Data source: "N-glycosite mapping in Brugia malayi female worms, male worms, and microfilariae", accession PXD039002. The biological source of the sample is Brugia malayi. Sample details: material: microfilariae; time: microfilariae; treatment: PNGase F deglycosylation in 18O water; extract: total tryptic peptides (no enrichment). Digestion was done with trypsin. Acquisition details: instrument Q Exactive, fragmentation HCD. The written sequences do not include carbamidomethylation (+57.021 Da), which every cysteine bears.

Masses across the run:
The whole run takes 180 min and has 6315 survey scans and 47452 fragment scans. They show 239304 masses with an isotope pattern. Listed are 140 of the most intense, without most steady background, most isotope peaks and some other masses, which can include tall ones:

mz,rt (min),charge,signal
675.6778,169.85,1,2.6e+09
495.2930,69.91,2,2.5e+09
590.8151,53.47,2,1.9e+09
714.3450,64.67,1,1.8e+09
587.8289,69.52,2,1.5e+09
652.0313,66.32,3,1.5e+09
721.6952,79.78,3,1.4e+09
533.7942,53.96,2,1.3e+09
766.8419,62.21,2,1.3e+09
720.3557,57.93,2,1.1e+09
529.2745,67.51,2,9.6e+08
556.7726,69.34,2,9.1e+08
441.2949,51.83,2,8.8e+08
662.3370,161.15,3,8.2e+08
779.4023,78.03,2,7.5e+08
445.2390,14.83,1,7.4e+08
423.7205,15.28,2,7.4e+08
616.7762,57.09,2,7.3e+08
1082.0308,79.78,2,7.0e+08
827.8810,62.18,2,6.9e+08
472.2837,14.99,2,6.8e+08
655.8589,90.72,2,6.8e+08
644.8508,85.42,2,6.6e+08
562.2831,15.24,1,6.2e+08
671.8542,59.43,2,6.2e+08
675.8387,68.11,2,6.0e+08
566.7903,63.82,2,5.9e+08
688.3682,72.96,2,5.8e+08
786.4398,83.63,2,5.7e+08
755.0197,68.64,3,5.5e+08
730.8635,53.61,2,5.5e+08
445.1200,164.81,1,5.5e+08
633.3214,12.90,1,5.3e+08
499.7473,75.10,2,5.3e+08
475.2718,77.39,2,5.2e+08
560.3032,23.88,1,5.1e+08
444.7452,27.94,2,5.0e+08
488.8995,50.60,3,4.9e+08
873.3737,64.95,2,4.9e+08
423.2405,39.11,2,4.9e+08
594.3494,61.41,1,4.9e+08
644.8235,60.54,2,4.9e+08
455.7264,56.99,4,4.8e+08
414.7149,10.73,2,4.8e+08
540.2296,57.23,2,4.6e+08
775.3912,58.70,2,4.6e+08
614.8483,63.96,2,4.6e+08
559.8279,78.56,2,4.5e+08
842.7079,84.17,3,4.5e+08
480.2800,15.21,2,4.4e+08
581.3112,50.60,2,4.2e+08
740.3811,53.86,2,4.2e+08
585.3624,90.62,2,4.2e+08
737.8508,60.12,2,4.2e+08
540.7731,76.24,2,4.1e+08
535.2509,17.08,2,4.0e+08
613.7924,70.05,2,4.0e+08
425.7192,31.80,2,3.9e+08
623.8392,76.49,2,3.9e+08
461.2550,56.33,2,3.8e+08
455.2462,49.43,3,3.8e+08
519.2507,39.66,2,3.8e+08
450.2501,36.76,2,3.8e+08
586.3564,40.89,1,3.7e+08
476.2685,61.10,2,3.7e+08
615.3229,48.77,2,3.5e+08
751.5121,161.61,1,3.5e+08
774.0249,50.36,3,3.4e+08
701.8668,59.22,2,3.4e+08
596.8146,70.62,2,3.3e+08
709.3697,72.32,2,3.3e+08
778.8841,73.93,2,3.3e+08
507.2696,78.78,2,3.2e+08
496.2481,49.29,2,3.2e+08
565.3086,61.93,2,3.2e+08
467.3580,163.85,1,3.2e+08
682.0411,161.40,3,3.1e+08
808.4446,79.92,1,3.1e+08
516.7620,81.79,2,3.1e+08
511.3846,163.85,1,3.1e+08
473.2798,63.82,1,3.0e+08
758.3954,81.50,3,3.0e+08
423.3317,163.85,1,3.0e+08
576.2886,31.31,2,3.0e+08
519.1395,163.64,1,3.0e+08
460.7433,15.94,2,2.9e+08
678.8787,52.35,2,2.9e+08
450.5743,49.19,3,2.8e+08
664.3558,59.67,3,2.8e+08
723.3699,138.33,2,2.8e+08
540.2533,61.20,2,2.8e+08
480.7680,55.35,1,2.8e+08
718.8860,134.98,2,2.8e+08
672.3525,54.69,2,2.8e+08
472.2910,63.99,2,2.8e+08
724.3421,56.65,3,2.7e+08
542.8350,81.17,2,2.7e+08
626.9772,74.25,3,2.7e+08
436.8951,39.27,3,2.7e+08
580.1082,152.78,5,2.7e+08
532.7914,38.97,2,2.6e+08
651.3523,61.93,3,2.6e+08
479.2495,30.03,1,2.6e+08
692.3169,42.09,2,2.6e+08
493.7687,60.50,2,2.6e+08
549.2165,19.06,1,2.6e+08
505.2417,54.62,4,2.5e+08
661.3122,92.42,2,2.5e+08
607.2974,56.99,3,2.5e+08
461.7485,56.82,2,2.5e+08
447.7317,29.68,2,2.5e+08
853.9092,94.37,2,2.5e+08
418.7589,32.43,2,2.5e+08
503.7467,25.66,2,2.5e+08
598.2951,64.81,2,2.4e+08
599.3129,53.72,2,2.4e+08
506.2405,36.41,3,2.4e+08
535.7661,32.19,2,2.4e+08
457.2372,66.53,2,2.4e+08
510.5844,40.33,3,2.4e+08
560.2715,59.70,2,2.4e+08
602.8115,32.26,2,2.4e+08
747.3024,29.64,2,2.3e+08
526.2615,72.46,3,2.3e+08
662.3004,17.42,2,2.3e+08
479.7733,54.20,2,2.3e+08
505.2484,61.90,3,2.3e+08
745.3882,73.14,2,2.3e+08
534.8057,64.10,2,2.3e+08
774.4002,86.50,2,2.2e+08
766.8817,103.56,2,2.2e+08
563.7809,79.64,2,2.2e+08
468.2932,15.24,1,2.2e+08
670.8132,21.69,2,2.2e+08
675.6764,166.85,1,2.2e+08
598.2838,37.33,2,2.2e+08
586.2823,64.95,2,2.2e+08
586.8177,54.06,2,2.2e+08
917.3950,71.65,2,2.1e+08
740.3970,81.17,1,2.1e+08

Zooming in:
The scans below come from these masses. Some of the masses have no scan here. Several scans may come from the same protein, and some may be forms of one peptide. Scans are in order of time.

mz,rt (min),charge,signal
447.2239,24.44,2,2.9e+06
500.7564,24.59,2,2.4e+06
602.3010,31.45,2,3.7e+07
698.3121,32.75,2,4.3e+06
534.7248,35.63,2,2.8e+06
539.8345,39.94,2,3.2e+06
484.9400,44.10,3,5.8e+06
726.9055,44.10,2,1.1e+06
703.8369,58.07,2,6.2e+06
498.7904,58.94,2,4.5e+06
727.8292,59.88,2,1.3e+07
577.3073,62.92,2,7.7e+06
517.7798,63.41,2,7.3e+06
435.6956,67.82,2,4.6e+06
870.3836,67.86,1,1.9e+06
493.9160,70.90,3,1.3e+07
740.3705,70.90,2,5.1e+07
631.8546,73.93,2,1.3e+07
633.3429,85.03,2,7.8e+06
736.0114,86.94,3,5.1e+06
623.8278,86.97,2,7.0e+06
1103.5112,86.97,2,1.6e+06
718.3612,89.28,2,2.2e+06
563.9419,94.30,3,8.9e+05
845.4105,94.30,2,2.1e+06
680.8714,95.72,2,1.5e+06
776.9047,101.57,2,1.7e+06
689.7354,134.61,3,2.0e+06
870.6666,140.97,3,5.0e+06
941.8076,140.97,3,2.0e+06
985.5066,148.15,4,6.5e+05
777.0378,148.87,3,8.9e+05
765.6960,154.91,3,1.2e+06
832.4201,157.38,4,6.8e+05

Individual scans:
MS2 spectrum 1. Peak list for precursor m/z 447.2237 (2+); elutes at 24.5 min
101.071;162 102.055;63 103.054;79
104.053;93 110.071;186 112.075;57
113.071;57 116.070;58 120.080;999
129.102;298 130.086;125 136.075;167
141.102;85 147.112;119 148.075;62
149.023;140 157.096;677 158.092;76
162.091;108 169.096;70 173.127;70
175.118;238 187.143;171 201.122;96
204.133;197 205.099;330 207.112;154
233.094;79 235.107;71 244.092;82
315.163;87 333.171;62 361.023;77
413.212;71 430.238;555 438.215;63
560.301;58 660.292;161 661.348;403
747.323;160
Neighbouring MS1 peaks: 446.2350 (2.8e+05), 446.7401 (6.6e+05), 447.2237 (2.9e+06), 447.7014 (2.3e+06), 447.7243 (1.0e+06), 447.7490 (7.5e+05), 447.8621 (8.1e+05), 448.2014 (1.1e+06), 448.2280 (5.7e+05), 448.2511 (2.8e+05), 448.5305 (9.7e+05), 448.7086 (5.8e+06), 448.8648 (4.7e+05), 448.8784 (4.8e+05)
Interpreted peaks:
661.348	y6
205.099	a2
129.102	y1-H2O
204.133	y2
747.323	b7
130.086	y1-NH3
147.112	y1
104.053	immonium M
315.163	y3-H2O
233.094	b2
102.055	immonium E
438.215	precursor-H2O++
333.171	y3
560.301	y5
Assignment: TMTINEGK, 0.99
Source protein: Pre-mRNA-processing factor 19 (bma-prp-19, A0A0K0IYL2)

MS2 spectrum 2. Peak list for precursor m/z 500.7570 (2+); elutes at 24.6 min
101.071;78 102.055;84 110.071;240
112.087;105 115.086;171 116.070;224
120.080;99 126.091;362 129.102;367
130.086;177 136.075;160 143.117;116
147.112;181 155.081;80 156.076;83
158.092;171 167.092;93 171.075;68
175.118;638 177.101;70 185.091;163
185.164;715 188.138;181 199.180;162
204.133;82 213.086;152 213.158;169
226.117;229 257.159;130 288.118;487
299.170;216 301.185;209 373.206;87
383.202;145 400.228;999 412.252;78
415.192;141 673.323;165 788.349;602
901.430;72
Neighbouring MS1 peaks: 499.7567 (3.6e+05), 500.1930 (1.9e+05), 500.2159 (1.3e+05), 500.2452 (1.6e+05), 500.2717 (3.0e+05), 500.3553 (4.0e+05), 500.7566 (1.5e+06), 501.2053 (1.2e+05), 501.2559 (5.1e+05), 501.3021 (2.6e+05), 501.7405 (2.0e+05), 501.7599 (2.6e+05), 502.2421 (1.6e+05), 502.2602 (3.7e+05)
Interpreted peaks:
400.228	y3
185.164	a2
175.118	y1
788.349	y7
226.117	internal PQ
158.092	y1-NH3
213.158	b2
673.323	y6
185.091	internal DP-CO
213.086	internal DP
383.202	y3-NH3
112.087	immonium R-NH3
101.071	immonium Q
901.430	y8
Assignment: VLDSADPQR, 0.99
Source protein: Rasputin, putative (Bma-gtbp-1, A0A4E9EX33)

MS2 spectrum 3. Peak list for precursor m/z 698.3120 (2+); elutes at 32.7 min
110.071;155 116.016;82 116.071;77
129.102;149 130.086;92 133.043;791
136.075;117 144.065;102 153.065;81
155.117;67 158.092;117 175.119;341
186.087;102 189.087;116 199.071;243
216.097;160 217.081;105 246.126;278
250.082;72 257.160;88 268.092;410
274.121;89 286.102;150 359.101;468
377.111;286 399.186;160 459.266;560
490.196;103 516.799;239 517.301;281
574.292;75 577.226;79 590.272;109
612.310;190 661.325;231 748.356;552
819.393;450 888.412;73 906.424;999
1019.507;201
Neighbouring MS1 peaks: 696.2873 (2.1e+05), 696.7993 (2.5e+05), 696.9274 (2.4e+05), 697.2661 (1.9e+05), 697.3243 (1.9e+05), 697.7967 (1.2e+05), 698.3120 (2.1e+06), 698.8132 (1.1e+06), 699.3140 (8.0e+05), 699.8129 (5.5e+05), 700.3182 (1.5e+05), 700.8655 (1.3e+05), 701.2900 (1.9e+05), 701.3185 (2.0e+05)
Interpreted peaks:
906.424	y9
133.043	immonium C(cam)
459.266	y4
748.356	y7
359.101	b3-H2O
819.393	y8
175.119	y1
377.111	b3
246.126	internal CL-CO
199.071	b2-H2O
661.325	y6
1019.507	y10
158.092	y1-NH3
189.087	a2
590.272	y11++
217.081	b2
490.196	b4
186.087	internal GQ
274.121	internal CL
257.160	y2-NH3
577.226	b5
574.292	y5
888.412	y9-H2O
Assignment: DTCLSASSDGQVR, 0.99
Source protein: Pre-mRNA-processing factor 19 (bma-prp-19, A0A0K0IYL2)

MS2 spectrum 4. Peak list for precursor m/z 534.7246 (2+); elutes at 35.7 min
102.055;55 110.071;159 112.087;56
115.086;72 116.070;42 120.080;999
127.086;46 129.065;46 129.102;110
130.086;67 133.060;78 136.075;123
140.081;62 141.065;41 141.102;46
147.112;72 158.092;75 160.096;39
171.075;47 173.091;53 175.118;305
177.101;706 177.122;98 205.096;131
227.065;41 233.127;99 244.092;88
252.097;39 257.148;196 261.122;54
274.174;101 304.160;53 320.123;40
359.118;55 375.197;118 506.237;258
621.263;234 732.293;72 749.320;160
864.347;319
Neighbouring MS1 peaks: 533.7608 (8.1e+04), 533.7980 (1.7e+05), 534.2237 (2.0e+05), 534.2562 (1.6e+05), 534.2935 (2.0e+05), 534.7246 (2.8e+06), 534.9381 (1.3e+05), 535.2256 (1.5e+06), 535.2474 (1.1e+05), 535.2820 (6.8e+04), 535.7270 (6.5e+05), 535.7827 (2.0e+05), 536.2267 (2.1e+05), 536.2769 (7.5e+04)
Interpreted peaks:
120.080	immonium F
177.101	a2
864.347	y7
175.118	y1
506.237	y4
621.263	y5
749.320	y6
205.096	b2
375.197	y3
244.092	internal DQ
158.092	y1-NH3
732.293	y6-NH3
112.087	immonium R-NH3
359.118	internal DQD
102.055	immonium E
304.160	y2
320.123	b3
Assignment: GFDQDMAER, 0.99
Source protein: thioredoxin-disulfide reductase (NADPH) (bma-trxr-1, A0A1I9G0T9)

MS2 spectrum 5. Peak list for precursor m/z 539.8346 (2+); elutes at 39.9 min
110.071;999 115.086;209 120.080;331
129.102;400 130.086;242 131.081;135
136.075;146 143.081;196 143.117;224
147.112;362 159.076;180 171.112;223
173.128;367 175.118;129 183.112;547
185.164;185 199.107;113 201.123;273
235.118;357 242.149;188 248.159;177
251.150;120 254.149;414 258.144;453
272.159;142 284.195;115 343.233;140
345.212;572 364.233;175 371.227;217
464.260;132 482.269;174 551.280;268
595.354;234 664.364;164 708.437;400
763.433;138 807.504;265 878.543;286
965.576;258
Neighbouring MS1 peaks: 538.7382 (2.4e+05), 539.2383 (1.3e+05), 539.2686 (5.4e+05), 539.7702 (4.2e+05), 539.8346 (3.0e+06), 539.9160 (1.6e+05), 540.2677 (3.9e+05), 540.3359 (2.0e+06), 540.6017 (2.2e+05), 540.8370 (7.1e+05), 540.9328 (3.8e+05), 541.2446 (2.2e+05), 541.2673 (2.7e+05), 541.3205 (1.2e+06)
Interpreted peaks:
110.071	immonium H
345.212	y3
183.112	b2-H2O
258.144	internal SAV
254.149	b3-H2O
129.102	y1-H2O
708.437	y6
173.128	a2
147.112	y1
235.118	internal HP
878.543	y8
201.123	b2
807.504	y7
965.576	y9
130.086	y1-NH3
595.354	y5
143.117	internal AV-CO
171.112	internal AV
371.227	b4
159.076	internal SA
248.159	y2
364.233	internal ILH
482.269	y4
272.159	b3
343.233	a4
131.081	internal SA-CO
464.260	y4-H2O
251.150	internal LH
284.195	internal AVI
199.107	internal PT
Assignment: ISAVILHPTK, 0.99
Source protein: Pre-mRNA-processing factor 19 (bma-prp-19, A0A0K0IYL2)

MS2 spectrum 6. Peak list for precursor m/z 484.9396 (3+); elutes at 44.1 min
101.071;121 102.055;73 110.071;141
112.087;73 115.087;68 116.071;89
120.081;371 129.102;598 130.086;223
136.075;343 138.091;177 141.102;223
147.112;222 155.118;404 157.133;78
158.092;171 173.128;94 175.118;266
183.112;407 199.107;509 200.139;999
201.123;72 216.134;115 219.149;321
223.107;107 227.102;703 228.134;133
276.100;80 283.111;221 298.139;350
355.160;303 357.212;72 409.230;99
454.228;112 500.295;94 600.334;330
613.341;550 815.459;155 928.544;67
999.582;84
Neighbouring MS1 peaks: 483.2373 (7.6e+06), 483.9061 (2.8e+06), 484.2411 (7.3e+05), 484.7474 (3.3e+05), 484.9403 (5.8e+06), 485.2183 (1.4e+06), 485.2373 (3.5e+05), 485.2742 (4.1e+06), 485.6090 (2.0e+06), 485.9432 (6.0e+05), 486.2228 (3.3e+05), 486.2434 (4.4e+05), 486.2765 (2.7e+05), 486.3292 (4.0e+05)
Interpreted peaks:
200.139	a2
129.102	y1-H2O
613.341	y11++
298.139	internal PEA
600.334	y5
355.160	internal PEQ
130.086	y1-NH3
147.112	y1
815.459	y7
228.134	b2
101.071	immonium Q
454.228	b4
409.230	y11+++
500.295	y9++
999.582	y9
102.055	immonium E
357.212	y3-NH3
928.544	y8
Assignment: NLPEALSKPEQVK, 0.99
Source protein: Pre-mRNA-processing factor 19 (bma-prp-19, A0A0K0IYL2)

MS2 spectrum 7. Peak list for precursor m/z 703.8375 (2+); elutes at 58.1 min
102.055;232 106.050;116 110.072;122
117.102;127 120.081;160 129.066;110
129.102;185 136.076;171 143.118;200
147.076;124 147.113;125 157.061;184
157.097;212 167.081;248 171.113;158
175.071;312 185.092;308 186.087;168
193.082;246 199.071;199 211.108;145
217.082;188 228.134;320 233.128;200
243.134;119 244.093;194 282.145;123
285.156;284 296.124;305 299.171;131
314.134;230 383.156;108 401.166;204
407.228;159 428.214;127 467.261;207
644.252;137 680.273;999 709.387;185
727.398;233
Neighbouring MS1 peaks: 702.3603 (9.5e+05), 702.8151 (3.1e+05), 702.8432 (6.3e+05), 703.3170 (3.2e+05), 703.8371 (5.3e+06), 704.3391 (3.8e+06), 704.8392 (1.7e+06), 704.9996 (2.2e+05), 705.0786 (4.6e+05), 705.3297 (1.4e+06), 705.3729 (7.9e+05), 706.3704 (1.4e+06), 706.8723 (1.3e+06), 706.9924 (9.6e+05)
Interpreted peaks:
680.273	y7
228.134	b2
175.071	y2-H2O
296.124	internal PSE-H2O
285.156	b3
193.082	y2
727.398	b7
102.055	immonium E
314.134	internal PSE
401.166	internal PSES
709.387	b7-H2O
211.108	b2-NH3
299.171	internal QGL
428.214	internal QGLE
106.050	y1
Assignment: VQGLESIPSESSSS, 0.90
Source protein: Bm3728, isoform c (Bm3728, A0A0J9XQD3)

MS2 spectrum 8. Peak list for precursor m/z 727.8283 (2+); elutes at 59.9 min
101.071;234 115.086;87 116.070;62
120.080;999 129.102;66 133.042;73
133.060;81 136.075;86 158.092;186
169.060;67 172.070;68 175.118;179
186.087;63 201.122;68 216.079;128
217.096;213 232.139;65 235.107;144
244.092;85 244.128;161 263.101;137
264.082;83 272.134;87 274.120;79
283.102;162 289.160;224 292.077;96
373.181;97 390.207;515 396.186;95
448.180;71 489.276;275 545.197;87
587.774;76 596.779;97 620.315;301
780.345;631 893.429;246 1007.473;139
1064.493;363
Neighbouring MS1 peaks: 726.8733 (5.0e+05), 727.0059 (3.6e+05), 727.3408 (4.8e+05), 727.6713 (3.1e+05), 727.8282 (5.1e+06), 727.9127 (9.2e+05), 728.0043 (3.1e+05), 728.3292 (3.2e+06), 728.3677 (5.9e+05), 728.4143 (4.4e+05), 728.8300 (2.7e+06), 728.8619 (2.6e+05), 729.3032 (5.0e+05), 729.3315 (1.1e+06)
Interpreted peaks:
120.080	immonium F
780.345	y7
390.207	y4
1064.493	y10
620.315	y6
489.276	y5
893.429	y8
101.071	immonium Q
289.160	y3
158.092	y1-NH3
175.118	y1
235.107	a2
1007.473	y9
263.101	b2
373.181	y4-NH3
596.779	y11++
292.077	internal CM
272.134	y3-NH3
545.197	b5-NH3
244.092	internal DQ
264.082	internal CM-CO
274.120	internal LC
587.774	y11-H2O++
133.042	immonium C(cam)
448.180	b4
172.070	internal GN
201.122	internal VT
232.139	y2
186.087	internal QG
Assignment: FDQGNLCMVTGGR, 0.99
Source protein: 40S ribosomal protein S4 (bma-rps-4, A0A1P6C990)

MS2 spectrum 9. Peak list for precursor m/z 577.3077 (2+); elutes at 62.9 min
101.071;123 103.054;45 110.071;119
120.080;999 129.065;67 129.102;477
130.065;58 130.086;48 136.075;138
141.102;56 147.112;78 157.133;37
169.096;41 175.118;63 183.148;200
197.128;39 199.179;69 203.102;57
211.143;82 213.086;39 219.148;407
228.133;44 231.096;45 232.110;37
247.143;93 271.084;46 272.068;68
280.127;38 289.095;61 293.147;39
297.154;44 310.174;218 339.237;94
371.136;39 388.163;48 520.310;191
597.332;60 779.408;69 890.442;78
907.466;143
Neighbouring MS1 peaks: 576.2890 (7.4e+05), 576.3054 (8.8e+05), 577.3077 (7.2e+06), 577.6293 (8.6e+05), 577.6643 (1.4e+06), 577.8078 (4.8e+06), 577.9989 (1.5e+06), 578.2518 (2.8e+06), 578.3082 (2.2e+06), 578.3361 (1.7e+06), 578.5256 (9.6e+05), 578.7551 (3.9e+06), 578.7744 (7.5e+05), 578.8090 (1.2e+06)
Interpreted peaks:
120.080	immonium F
219.148	a2
310.174	y2
183.148	internal PI-CO
520.310	y4
907.466	y7
136.075	immonium Y
101.071	immonium Q
339.237	internal PIK
247.143	b2
211.143	internal PI
890.442	y7-NH3
779.408	y6
289.095	internal QC
388.163	internal VQC
228.133	internal VQ
293.147	y2-NH3
197.128	internal VP
Assignment: FVQCVPIKY, 0.98
Source protein: thioredoxin-disulfide reductase (NADPH) (bma-trxr-1, A0A1I9G0T9)

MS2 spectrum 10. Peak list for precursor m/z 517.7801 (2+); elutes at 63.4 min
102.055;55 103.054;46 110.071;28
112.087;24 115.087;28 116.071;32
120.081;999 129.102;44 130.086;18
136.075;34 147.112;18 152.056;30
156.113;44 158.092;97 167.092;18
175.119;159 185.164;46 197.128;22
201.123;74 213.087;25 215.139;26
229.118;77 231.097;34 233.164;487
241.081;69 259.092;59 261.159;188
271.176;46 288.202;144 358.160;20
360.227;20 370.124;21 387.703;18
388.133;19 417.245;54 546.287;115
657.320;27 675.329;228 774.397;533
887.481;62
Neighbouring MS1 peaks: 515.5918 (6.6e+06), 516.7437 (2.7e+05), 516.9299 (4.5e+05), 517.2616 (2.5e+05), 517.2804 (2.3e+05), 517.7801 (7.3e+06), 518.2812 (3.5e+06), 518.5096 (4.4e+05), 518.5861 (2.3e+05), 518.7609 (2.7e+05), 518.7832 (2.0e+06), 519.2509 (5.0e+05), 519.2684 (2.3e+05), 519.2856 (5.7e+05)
Interpreted peaks:
120.081	immonium F
774.397	y6
233.164	a2
675.329	y5
261.159	b2
175.119	y1
288.202	y2
546.287	y4
158.092	y1-NH3
229.118	internal VE
201.123	internal VE-CO
241.081	internal EE-H2O
887.481	y7
259.092	internal EE
102.055	immonium E
417.245	y3
271.176	y2-NH3
231.097	internal EE-CO
657.320	y5-H2O
112.087	immonium R-NH3
370.124	internal EEE-H2O
358.160	internal VEE
360.227	b3
388.133	internal EEE
387.703	y6++
Assignment: FLVEEELR, 0.99
Source protein: Nuclear cap-binding protein subunit 1 (Bma-ncbp-1.1, A0A4E9EZH0)

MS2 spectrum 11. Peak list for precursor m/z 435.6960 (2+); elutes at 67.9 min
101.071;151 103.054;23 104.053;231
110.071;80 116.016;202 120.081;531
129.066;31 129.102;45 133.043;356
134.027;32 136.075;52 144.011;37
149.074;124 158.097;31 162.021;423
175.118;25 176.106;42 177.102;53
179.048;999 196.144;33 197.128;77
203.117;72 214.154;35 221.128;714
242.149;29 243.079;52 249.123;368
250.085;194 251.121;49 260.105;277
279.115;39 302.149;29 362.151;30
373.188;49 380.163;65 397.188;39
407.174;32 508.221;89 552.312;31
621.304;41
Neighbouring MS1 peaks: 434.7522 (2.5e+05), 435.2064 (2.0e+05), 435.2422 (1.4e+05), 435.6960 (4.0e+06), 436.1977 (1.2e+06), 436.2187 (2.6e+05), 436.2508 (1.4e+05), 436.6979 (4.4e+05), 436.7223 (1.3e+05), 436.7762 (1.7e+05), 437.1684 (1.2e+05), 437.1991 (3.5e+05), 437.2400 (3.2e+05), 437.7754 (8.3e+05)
Interpreted peaks:
179.048	y1
221.128	a2
120.081	immonium F
249.123	b2
133.043	immonium C(cam)
260.105	internal MQ
104.053	immonium M
250.085	y2
101.071	immonium Q
508.221	b4
380.163	b3
373.188	internal MQI
251.121	internal FM-CO
621.304	b5
279.115	internal FM
214.154	internal QI-CO
407.174	internal FMQ
362.151	b3-H2O
242.149	internal QI
Assignment: TFMQIAC, 0.95
Source protein: Pre-mRNA-processing factor 19 (bma-prp-19, A0A0K0IYL2)

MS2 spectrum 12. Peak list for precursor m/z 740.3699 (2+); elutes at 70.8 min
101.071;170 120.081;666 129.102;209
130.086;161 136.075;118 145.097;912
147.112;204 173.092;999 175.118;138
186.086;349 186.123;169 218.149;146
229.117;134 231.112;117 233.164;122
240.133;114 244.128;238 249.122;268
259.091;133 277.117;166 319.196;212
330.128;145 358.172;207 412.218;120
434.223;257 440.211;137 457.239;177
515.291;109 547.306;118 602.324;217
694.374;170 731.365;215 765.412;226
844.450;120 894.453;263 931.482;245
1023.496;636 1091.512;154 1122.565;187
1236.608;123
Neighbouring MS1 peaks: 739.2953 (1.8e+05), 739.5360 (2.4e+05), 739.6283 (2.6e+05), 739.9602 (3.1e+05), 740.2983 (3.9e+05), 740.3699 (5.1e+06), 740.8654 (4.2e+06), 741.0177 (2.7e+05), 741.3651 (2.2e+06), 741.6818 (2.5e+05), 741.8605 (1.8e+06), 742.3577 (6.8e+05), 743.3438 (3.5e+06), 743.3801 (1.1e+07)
Interpreted peaks:
173.092	b2
145.097	a2
120.081	immonium F
1023.496	y9
186.086	internal AN
894.453	y8
434.223	y4
244.128	b3
765.412	y7
731.365	precursor-H2O++
319.196	y3
129.102	y1-H2O
358.172	b4
147.112	y1
1122.565	y10
457.239	b5
694.374	y6
130.086	y1-NH3
218.149	y2
330.128	internal EEA
440.211	b5-NH3
229.117	internal VE
259.091	internal EE
1236.608	y11
547.306	y5
Assignment: TAANVEEAFIDTAK, 0.99
Source protein: BMA-UNC-108 (Bma-unc-108, A0A0J9Y4F1)

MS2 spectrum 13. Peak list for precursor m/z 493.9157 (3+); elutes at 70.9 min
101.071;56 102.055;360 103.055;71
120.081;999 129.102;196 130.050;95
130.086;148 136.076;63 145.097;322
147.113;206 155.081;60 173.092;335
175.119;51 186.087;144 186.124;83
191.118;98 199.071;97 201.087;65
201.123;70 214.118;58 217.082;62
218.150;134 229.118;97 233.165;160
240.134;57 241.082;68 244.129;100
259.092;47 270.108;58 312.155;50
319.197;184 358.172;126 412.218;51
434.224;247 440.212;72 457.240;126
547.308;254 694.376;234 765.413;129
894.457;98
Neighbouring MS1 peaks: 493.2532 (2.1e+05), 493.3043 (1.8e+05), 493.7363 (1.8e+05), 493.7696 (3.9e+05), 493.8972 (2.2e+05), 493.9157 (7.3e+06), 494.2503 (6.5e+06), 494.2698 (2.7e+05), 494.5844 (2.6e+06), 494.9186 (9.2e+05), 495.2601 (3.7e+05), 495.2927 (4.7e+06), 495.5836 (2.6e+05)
The same neutral mass as scan 12, in a different charge state and at about the same time. Recurring here: scan 12's y1, y2, y3, y4, y5, y6, y7 and y8.
Interpreted peaks:
120.081	immonium F
102.055	immonium E
173.092	b2
145.097	a2
547.308	y5
434.224	y4
694.376	y6
147.113	y1
129.102	y1-H2O
319.197	y3
130.086	y1-NH3
186.087	internal AN
218.150	y2
765.413	y7
358.172	b4
457.240	b5
244.129	b3
894.457	y8
229.118	internal VE
199.071	internal DT-H2O
186.124	internal NV-CO
440.212	b5-NH3
201.123	y2-NH3
241.082	internal EE-H2O
201.087	internal EA
217.082	internal DT
155.081	b2-H2O
214.118	internal NV
259.092	internal EE
Assignment: TAANVEEAFIDTAK, 0.99
Source protein: BMA-UNC-108 (Bma-unc-108, A0A0J9Y4F1)

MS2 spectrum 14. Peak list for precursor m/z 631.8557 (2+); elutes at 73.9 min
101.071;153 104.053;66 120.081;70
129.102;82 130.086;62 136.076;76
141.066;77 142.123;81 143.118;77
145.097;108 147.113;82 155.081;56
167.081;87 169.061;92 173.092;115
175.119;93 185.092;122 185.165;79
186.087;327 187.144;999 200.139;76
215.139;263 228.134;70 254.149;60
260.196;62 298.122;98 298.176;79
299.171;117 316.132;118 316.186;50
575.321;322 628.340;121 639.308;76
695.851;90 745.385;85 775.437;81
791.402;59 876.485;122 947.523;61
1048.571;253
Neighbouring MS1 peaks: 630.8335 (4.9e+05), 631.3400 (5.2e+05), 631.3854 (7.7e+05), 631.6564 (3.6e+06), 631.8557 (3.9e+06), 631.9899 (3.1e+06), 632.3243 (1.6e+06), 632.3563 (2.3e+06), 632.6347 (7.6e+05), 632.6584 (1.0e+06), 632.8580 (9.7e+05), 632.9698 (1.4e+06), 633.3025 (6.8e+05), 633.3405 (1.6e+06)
Interpreted peaks:
187.144	a2
575.321	y5
215.139	b2
1048.571	y10
185.092	internal PS
876.485	y8
316.132	internal PSM
173.092	internal TA
145.097	internal TA-CO
298.122	internal PSM-H2O
167.081	internal PS-H2O
147.113	y1
129.102	y1-H2O
775.437	y7
298.176	b3-H2O
104.053	immonium M
130.086	y1-NH3
260.196	y2
947.523	y9
155.081	internal TA-H2O
316.186	b3
Assignment: TITATSIPSMLK, 0.99
Source protein: Pre-mRNA-processing factor 19 (bma-prp-19, A0A0K0IYL2)

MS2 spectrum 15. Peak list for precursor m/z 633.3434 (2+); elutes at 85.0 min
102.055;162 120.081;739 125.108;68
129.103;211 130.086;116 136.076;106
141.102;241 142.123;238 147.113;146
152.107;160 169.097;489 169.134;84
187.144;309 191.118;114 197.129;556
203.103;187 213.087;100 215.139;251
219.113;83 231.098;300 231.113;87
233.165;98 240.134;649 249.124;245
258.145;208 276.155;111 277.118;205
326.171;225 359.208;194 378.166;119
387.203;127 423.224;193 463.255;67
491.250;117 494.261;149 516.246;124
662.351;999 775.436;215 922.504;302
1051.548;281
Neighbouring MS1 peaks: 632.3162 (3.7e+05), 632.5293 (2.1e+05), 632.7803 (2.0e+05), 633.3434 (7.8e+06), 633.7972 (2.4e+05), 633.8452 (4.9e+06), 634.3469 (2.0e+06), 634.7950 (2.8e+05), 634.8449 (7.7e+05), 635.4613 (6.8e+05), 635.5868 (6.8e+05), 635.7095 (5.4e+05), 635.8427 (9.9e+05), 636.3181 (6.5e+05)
Interpreted peaks:
662.351	y6
120.081	immonium F
240.134	internal PAA
197.129	b2-H2O
169.097	internal PA
187.144	a2
922.504	y8
231.098	internal TE
1051.548	y9
215.139	b2
249.124	internal EF-CO
141.102	internal PA-CO
326.171	b3-H2O
775.436	y7
129.103	y1-H2O
258.145	y2-H2O
277.118	internal EF
423.224	y3
203.103	internal TE-CO
102.055	immonium E
494.261	y4
147.113	y1
387.203	internal PAAF
516.246	internal PAAFE
378.166	internal TEF
491.250	b4
130.086	y1-NH3
191.118	internal AF-CO
276.155	y2
213.087	internal TE-H2O
219.113	internal AF
463.255	a4
Assignment: LTEFLPAAFEK, 0.99
Source protein: Nuclear cap-binding protein subunit 1 (Bma-ncbp-1.1, A0A4E9EZH0)

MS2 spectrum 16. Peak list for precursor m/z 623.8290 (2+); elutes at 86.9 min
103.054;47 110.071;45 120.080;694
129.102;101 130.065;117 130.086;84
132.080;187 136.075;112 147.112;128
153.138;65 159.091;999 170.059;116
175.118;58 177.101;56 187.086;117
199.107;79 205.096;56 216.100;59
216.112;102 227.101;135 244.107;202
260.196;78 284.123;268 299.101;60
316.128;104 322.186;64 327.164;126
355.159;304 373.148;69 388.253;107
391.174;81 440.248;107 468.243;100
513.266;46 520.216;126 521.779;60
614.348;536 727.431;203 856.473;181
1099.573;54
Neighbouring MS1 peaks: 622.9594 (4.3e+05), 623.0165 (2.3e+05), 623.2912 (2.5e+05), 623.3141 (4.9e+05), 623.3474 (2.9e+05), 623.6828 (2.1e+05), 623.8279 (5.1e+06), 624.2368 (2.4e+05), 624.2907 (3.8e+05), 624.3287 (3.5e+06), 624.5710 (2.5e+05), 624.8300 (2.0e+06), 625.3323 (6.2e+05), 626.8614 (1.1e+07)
Interpreted peaks:
159.091	immonium W
120.080	immonium F
614.348	y6
355.159	internal PEGA
284.123	internal PEG
727.431	y7
244.107	internal GW
856.473	y8
227.101	internal PE
147.112	y1
520.216	b4
187.086	b2-H2O
388.253	y4
316.128	internal WE
216.112	internal GW-CO
129.102	y1-H2O
468.243	internal PEGAI
130.086	y1-NH3
391.174	b3
199.107	internal PE-CO
260.196	y2
373.148	internal GWE
521.779	y9++
177.101	a2
205.096	b2
1099.573	y10
513.266	y9-NH3++
Assignment: FGWEIPEGAIK, 0.99
Source protein: thioredoxin-disulfide reductase (NADPH) (bma-trxr-1, A0A1I9G0T9)

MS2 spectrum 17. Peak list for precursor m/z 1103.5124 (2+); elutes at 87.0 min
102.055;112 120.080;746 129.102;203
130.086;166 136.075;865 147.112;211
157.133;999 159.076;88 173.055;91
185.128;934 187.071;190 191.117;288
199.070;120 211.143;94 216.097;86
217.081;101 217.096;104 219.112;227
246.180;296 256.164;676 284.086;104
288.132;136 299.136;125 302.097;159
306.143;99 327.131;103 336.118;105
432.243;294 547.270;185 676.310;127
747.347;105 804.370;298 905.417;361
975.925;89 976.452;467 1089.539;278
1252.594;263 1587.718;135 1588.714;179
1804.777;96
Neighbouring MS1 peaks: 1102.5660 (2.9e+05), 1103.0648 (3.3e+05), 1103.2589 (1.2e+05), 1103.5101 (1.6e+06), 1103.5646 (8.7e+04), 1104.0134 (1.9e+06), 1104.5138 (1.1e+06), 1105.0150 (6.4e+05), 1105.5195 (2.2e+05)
Interpreted peaks:
157.133	a2
185.128	b2
136.075	immonium Y
120.080	immonium F
256.164	b3
976.452	y10
905.417	y9
804.370	y8
246.180	y2
432.243	y4
191.117	internal AF-CO
1089.539	y11
1252.594	y12
219.112	internal AF
147.112	y1
129.102	y1-H2O
187.071	internal GE
547.270	y5
1588.714	y15 iso1
130.086	y1-NH3
302.097	internal EN[Deamidated]G
288.132	internal AFS-H2O
1587.718	y15
676.310	y6
299.136	internal YY-CO
199.070	internal SE-H2O
102.055	immonium E
747.347	y7
336.118	internal N[Deamidated]GY
284.086	internal EN[Deamidated]G-H2O
327.131	internal YY
217.081	internal SE
306.143	internal AFS
173.055	internal N[Deamidated]G
975.925	y18++
159.076	internal TG
Assignment: AIAFSEN[Deamidated]GYYLATGAEDGEVK, 0.95
Source protein: Pre-mRNA-processing factor 19 (bma-prp-19, A0A0K0IYL2)

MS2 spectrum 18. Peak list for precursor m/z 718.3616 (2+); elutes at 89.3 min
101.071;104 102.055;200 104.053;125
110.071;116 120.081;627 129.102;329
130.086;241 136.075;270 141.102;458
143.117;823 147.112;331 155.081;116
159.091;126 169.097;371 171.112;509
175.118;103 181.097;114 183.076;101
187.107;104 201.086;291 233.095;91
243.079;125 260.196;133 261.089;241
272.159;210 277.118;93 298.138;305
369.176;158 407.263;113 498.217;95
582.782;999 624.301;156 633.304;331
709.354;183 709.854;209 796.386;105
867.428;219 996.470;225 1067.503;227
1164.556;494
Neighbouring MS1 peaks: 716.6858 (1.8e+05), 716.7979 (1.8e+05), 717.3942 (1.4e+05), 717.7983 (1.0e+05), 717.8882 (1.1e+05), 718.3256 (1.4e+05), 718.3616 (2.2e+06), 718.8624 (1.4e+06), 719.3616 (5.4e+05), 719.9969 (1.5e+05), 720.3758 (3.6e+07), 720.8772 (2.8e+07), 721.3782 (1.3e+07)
Interpreted peaks:
582.782	y10++
143.117	a2
120.081	immonium F
171.112	b2
1164.556	y10
141.102	internal PA-CO
169.097	internal PA
147.112	y1
633.304	y11++
129.102	y1-H2O
298.138	internal PAE
201.086	internal AE
261.089	internal EM
130.086	y1-NH3
1067.503	y9
996.470	y8
867.428	y7
272.159	b3
709.854	precursor-H2O++ iso1
102.055	immonium E
709.354	precursor-H2O++
369.176	internal PAEA
624.301	y11-H2O++
260.196	y2
243.079	internal EM-H2O
104.053	immonium M
407.263	y3
796.386	y6
183.076	internal AE-H2O
498.217	internal PAEAE
277.118	internal EF
233.095	internal EM-CO
Assignment: GLTPAEAEMEFLK, 0.99
Source protein: BMA-FRM-4, isoform f (Bma-frm-4, A0A1I9G3C5)

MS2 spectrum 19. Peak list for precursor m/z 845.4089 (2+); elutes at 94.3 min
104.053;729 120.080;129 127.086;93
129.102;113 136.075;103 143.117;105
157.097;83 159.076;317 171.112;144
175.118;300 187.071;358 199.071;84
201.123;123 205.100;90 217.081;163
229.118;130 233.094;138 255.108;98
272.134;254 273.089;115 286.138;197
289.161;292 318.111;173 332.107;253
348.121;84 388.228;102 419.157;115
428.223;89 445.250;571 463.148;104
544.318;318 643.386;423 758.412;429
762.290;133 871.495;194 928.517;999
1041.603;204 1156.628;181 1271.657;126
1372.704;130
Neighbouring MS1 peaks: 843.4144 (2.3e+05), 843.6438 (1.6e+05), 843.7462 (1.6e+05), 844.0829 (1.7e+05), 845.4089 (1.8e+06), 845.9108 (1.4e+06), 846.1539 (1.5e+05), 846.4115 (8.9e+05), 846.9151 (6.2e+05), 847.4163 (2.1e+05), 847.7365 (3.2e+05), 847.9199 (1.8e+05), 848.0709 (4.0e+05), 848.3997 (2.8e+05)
Interpreted peaks:
928.517	y9
104.053	immonium M
445.250	y4
758.412	y7
643.386	y6
187.071	b2
544.318	y5
159.076	a2
175.118	y1
289.161	y2
272.134	y2-NH3
332.107	internal TDD
1041.603	y10
286.138	internal DLG
871.495	y8
1156.628	y11
318.111	b3
217.081	internal TD
171.112	internal LG
233.094	internal MT
762.290	b7
1372.704	y13
229.118	internal DL
1271.657	y12
201.123	internal DL-CO
419.157	b4
129.102	internal VG-CO
143.117	internal LG-CO
463.148	internal MTDD
388.228	y3
205.100	internal MT-CO
428.223	y4-NH3
199.071	internal TD-H2O
348.121	internal MTD
157.097	internal VG
Assignment: DAMTDDLGLDVVGVNR, 0.99
Source protein: thioredoxin-disulfide reductase (NADPH) (bma-trxr-1, A0A1I9G0T9)

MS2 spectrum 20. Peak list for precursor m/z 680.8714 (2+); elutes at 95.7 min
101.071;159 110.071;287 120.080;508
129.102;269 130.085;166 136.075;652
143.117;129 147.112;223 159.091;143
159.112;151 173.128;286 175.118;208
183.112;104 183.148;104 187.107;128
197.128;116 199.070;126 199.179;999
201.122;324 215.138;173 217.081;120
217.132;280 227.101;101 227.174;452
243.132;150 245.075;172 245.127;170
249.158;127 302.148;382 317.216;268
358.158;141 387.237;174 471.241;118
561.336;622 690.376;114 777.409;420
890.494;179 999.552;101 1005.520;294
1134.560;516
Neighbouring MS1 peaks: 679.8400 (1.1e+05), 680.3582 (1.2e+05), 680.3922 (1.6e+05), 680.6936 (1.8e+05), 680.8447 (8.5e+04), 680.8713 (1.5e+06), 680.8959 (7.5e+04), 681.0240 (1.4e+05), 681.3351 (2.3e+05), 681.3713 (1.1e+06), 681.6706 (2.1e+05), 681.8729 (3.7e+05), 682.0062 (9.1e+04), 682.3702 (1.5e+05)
Interpreted peaks:
199.179	a2
561.336	y5
1134.560	y10
120.080	immonium F
227.174	b2
777.409	y7
302.148	internal PFG
201.122	internal LS
1005.520	y9
173.128	internal LS-CO
217.132	internal PF-CO
129.102	y1-H2O
317.216	y3
147.112	y1
890.494	y8
215.138	internal LE-CO
245.075	internal ED
245.127	internal PF
130.085	y1-NH3
243.132	internal LE
358.158	internal LED
199.070	internal SE-H2O
217.081	internal SE
471.241	b4
690.376	y6
183.112	internal LS-H2O
227.101	internal EP
Assignment: LLEDLSEPFGLK, 0.99
Source protein: Caprin-1 dimerization domain-containing protein (Bm10489, A0A7I4K3Y6)

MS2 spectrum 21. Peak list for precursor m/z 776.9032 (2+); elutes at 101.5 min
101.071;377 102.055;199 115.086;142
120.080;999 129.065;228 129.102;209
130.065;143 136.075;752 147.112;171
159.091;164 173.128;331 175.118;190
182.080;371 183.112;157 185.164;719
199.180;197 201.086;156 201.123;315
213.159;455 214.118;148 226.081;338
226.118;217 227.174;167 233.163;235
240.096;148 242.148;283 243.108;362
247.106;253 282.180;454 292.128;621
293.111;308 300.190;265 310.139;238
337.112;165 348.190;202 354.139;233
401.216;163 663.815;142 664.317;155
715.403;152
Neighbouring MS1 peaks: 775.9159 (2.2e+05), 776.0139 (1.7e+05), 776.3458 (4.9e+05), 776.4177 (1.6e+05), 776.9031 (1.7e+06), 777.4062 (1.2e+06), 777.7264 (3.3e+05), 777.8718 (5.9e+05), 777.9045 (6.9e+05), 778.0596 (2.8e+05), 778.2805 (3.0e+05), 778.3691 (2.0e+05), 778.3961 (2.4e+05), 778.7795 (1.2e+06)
Interpreted peaks: none made
Assignment: no confident match

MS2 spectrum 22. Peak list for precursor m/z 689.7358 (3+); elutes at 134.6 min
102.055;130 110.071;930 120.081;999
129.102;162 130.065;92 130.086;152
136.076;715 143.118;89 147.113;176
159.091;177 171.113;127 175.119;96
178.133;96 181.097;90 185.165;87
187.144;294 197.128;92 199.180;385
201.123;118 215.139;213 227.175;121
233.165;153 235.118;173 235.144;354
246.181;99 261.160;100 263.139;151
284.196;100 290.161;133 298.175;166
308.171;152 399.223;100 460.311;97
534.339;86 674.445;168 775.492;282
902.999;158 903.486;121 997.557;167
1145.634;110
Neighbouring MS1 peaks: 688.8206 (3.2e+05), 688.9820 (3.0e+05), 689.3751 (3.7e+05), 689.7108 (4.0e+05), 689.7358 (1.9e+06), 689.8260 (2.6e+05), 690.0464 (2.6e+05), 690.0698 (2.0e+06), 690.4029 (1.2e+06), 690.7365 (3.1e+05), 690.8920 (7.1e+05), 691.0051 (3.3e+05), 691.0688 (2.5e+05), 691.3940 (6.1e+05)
Interpreted peaks:
120.081	immonium F
110.071	immonium H
199.180	a2
187.144	internal TL-CO
775.492	y7
215.139	internal TL
147.113	y1
235.118	internal HP
674.445	y6
298.175	internal PTV
129.102	y1-H2O
902.999	b17-NH3++
308.171	internal GIH
130.086	y1-NH3
102.055	immonium E
171.113	internal IG
227.175	b2
201.123	internal TV
1145.634	b11
284.196	b3
246.181	y2
460.311	y4
197.128	internal TL-H2O
143.118	internal IG-CO
534.339	b5
Assignment: LIGIHPTVAENFTTLTLVK, 0.99
Source protein: thioredoxin-disulfide reductase (NADPH) (bma-trxr-1, A0A1I9G0T9)

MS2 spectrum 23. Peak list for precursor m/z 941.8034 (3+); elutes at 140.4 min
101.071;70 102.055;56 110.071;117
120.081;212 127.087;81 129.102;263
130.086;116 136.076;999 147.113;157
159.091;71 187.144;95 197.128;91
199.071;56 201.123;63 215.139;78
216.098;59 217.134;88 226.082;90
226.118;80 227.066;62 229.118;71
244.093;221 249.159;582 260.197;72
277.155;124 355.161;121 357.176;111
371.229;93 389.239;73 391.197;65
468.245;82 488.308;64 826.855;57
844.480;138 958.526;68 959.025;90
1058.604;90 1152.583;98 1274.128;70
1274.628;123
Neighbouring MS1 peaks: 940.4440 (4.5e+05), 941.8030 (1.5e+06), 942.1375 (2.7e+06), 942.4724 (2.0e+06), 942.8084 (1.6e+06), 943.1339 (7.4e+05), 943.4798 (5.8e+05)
Interpreted peaks:
136.076	immonium Y
249.159	a2
129.102	y1-H2O
244.093	internal NE
120.081	immonium F
147.113	y1
844.480	y7
277.155	b2
1274.628	y22++ iso1
130.086	y1-NH3
357.176	internal INE
1152.583	y20++
187.144	internal LT-CO
371.229	y3-H2O
197.128	internal LT-H2O
226.082	internal NE-H2O
959.025	y16++ iso1
1058.604	y9
215.139	internal LT
389.239	y3
260.197	y2
229.118	internal ID
101.071	immonium Q
1274.128	y22++
958.526	y16++
391.197	b3
488.308	y4
201.123	internal ID-CO
216.098	internal NE-CO
826.855	b14++
102.055	immonium E
Assignment: YINEN[Deamidated]GTDPFKNEELTIDQLVEIK, 0.75; alternatively YINENGTDPFKN[Deamidated]EELTIDQLVEIK, 0.05
Same sequence; the site is what is uncertain.
Source protein: Pre-mRNA-processing factor 19 (bma-prp-19, A0A0K0IYL2), if the peptide is right

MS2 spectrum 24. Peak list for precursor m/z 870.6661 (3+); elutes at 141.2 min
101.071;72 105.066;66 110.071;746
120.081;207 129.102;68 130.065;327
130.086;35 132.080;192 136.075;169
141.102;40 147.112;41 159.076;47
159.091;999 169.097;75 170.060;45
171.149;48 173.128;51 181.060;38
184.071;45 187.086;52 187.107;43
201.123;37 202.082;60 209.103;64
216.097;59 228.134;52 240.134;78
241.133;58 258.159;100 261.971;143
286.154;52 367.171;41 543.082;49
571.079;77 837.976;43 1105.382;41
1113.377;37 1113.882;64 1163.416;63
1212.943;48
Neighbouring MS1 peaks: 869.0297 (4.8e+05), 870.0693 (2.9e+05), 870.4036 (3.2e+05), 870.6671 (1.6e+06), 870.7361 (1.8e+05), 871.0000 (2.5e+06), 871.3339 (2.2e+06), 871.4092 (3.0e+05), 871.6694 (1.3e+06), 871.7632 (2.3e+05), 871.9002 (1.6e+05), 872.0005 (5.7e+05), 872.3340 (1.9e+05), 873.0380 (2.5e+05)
Interpreted peaks: none made
Assignment: no reliable match

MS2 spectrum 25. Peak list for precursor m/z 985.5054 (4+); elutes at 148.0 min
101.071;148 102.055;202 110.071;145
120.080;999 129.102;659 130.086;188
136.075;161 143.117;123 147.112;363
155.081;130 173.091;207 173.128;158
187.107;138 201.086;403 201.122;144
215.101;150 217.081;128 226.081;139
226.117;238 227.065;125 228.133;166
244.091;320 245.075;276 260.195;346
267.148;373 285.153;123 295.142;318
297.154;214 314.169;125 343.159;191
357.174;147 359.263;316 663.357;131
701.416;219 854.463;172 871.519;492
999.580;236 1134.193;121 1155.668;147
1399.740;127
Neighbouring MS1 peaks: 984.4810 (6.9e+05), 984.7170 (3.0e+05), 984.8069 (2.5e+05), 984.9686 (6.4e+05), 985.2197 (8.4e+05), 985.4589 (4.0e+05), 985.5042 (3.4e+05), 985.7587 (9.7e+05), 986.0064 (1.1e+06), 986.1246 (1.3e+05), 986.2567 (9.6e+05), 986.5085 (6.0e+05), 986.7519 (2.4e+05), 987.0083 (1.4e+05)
Interpreted peaks:
129.102	y1-H2O
871.519	y8
201.086	b2
147.112	y1
260.195	y2
359.263	y3
999.580	y9
701.416	y6
297.154	internal PQA
173.091	a2
102.055	a1
343.159	internal NEV
130.086	y1-NH3
854.463	b17++
101.071	immonium Q
1155.668	y11
357.174	internal IQD
1399.740	y13
314.169	b3
285.153	internal GNI
Assignment: EALSTLKPQAAVDVGNIQDEMETVDEGVQGINEVVLK, 0.90
Source protein: Pre-mRNA-processing factor 19 (bma-prp-19, A0A0K0IYL2)

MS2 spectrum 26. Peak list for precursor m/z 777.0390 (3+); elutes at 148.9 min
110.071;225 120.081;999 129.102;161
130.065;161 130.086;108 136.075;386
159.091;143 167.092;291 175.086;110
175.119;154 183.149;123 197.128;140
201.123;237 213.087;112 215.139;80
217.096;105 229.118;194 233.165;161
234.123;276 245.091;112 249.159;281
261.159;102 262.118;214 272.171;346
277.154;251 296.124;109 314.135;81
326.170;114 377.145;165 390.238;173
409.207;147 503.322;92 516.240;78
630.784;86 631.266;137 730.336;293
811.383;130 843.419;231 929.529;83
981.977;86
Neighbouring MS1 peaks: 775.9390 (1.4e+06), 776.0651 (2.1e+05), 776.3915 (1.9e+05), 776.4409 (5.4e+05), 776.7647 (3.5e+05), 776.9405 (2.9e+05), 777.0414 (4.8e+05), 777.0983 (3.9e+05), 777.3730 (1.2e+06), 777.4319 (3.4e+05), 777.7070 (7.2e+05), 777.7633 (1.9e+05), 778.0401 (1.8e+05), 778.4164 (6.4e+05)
Interpreted peaks: none made
Assignment: not identified

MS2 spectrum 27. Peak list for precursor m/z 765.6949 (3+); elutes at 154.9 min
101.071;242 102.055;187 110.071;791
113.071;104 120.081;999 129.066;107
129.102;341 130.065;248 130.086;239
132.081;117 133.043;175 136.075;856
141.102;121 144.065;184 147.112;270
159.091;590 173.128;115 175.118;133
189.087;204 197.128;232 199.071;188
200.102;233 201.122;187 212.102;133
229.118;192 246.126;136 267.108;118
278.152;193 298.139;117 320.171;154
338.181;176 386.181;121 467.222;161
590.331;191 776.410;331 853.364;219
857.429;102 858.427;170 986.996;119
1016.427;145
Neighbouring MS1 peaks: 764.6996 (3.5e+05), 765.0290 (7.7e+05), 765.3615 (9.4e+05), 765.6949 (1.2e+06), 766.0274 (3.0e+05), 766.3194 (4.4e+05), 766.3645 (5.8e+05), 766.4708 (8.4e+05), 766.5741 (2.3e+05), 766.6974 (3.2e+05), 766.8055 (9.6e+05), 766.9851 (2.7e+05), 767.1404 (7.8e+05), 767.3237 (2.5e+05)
Interpreted peaks:
136.075	immonium Y
110.071	immonium H
159.091	immonium W
129.102	y1-H2O
776.410	y6
147.112	y1
101.071	immonium Q
130.086	y1-NH3
200.102	internal AQ
853.364	b7
278.152	y2
229.118	internal LD
590.331	y5
102.055	immonium E
201.122	b2
338.181	b3
133.043	immonium C(cam)
467.222	b4
320.171	b3-H2O
1016.427	b8
386.181	internal WAQ
267.108	internal HE
173.128	a2
Assignment: SIHEQEEYLDCLWAQIMK with an M+2 precursor, 0.99
Source protein: Nuclear cap-binding protein subunit 1 (Bma-ncbp-1.1, A0A4E9EZH0)

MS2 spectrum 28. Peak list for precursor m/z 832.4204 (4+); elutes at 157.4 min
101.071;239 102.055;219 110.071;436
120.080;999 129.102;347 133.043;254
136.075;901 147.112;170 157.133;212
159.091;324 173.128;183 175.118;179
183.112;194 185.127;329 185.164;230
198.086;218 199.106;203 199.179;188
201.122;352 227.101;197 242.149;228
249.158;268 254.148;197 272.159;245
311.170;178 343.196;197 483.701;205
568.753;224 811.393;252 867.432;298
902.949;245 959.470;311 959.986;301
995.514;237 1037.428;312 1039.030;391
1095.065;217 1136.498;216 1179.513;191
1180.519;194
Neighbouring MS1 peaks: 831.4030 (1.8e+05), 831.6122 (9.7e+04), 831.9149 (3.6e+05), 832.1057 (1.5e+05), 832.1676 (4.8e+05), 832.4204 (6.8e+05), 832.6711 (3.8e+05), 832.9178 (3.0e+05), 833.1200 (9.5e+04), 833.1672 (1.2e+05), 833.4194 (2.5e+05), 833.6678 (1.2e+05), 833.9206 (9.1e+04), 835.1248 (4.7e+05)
Interpreted peaks:
136.075	immonium Y
129.102	y1-H2O
1037.428	b9
867.432	y15++
249.158	a2
133.043	immonium C(cam)
902.949	y16++
272.159	internal LSA
101.071	immonium Q
242.149	internal AAV
102.055	immonium E
1095.065	y20++
1136.498	b10
343.196	internal SALA
254.148	internal LSA-H2O
1180.519	y10 iso1
1179.513	y10
147.112	y1
Assignment: LYCSQNEAAVLSALALQSIIGDYDAEERPK with an M+2 precursor, 0.60
Source protein: BMA-FRM-4, isoform f (Bma-frm-4, A0A1I9G3C5), if the peptide is right

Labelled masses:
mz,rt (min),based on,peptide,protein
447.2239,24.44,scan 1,TMTINEGK,bma-prp-19
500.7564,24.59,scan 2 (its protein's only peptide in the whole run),VLDSADPQR,Bma-gtbp-1 (rests on one peptide)
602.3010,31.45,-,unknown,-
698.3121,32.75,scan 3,DTCLSASSDGQVR,bma-prp-19
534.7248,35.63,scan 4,GFDQDMAER,bma-trxr-1
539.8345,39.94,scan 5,ISAVILHPTK,bma-prp-19
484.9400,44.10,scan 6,NLPEALSKPEQVK,bma-prp-19
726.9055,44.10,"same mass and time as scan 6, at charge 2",NLPEALSKPEQVK,bma-prp-19
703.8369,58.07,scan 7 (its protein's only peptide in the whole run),VQGLESIPSESSSS,"Bm3728, isoform c (A0A0J9XQD3) (rests on one peptide)"
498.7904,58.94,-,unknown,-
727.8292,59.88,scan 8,FDQGNLCMVTGGR,bma-rps-4
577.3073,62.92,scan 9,FVQCVPIKY,bma-trxr-1
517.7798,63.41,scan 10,FLVEEELR,Bma-ncbp-1.1
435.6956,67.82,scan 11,TFMQIAC,bma-prp-19
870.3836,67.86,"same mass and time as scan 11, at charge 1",TFMQIAC,bma-prp-19
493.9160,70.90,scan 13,TAANVEEAFIDTAK,Bma-unc-108
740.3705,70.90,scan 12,TAANVEEAFIDTAK,Bma-unc-108
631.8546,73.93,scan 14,TITATSIPSMLK,bma-prp-19
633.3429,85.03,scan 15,LTEFLPAAFEK,Bma-ncbp-1.1
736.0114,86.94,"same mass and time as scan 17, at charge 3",AIAFSEN[Deamidated]GYYLATGAEDGEVK,bma-prp-19
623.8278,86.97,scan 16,FGWEIPEGAIK,bma-trxr-1
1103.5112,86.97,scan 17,AIAFSEN[Deamidated]GYYLATGAEDGEVK,bma-prp-19
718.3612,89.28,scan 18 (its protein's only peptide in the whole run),GLTPAEAEMEFLK,Bma-frm-4 (rests on one peptide)
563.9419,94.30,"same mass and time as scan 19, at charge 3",DAMTDDLGLDVVGVNR,bma-trxr-1
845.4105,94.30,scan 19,DAMTDDLGLDVVGVNR,bma-trxr-1
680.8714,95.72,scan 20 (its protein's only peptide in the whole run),LLEDLSEPFGLK,Caprin-1 dimerization domain-containing protein (A0A7I4K3Y6) (rests on one peptide)
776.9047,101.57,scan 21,unknown,-
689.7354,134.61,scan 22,LIGIHPTVAENFTTLTLVK,bma-trxr-1
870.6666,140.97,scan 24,unknown,-
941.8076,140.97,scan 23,YINEN[Deamidated]GTDPFKNEELTIDQLVEIK (uncertain),"bma-prp-19, if the peptide is right"
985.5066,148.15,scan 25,EALSTLKPQAAVDVGNIQDEMETVDEGVQGINEVVLK,bma-prp-19
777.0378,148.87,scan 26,unknown,-
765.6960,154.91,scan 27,SIHEQEEYLDCLWAQIMK with an M+2 precursor,Bma-ncbp-1.1
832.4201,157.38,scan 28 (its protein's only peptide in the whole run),LYCSQNEAAVLSALALQSIIGDYDAEERPK with an M+2 precursor (uncertain),"Bma-frm-4, if the peptide is right (rests on one peptide)"

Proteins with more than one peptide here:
- Scans 1, 3, 5, 6, 11, 14, 17 and 25: 8 peptides of Pre-mRNA-processing factor 19 (bma-prp-19, A0A0K0IYL2). These scans cover residues 68-79, 132-168, 187-206, 258-280, 389-409 and 421-428 of its 500 residues. Scan 23 may belong here too.
- Scans 4, 9, 16, 19 and 22: 5 peptides of thioredoxin-disulfide reductase (NADPH) (bma-trxr-1, A0A1I9G0T9). These scans cover residues 295-305, 437-445, 457-465, 508-523 and 682-700 of its 713 residues.
- Scans 10, 15 and 27: 3 peptides of Nuclear cap-binding protein subunit 1 (Bma-ncbp-1.1, A0A4E9EZH0). These scans cover residues 276-293, 368-375 and 519-529 of its 838 residues.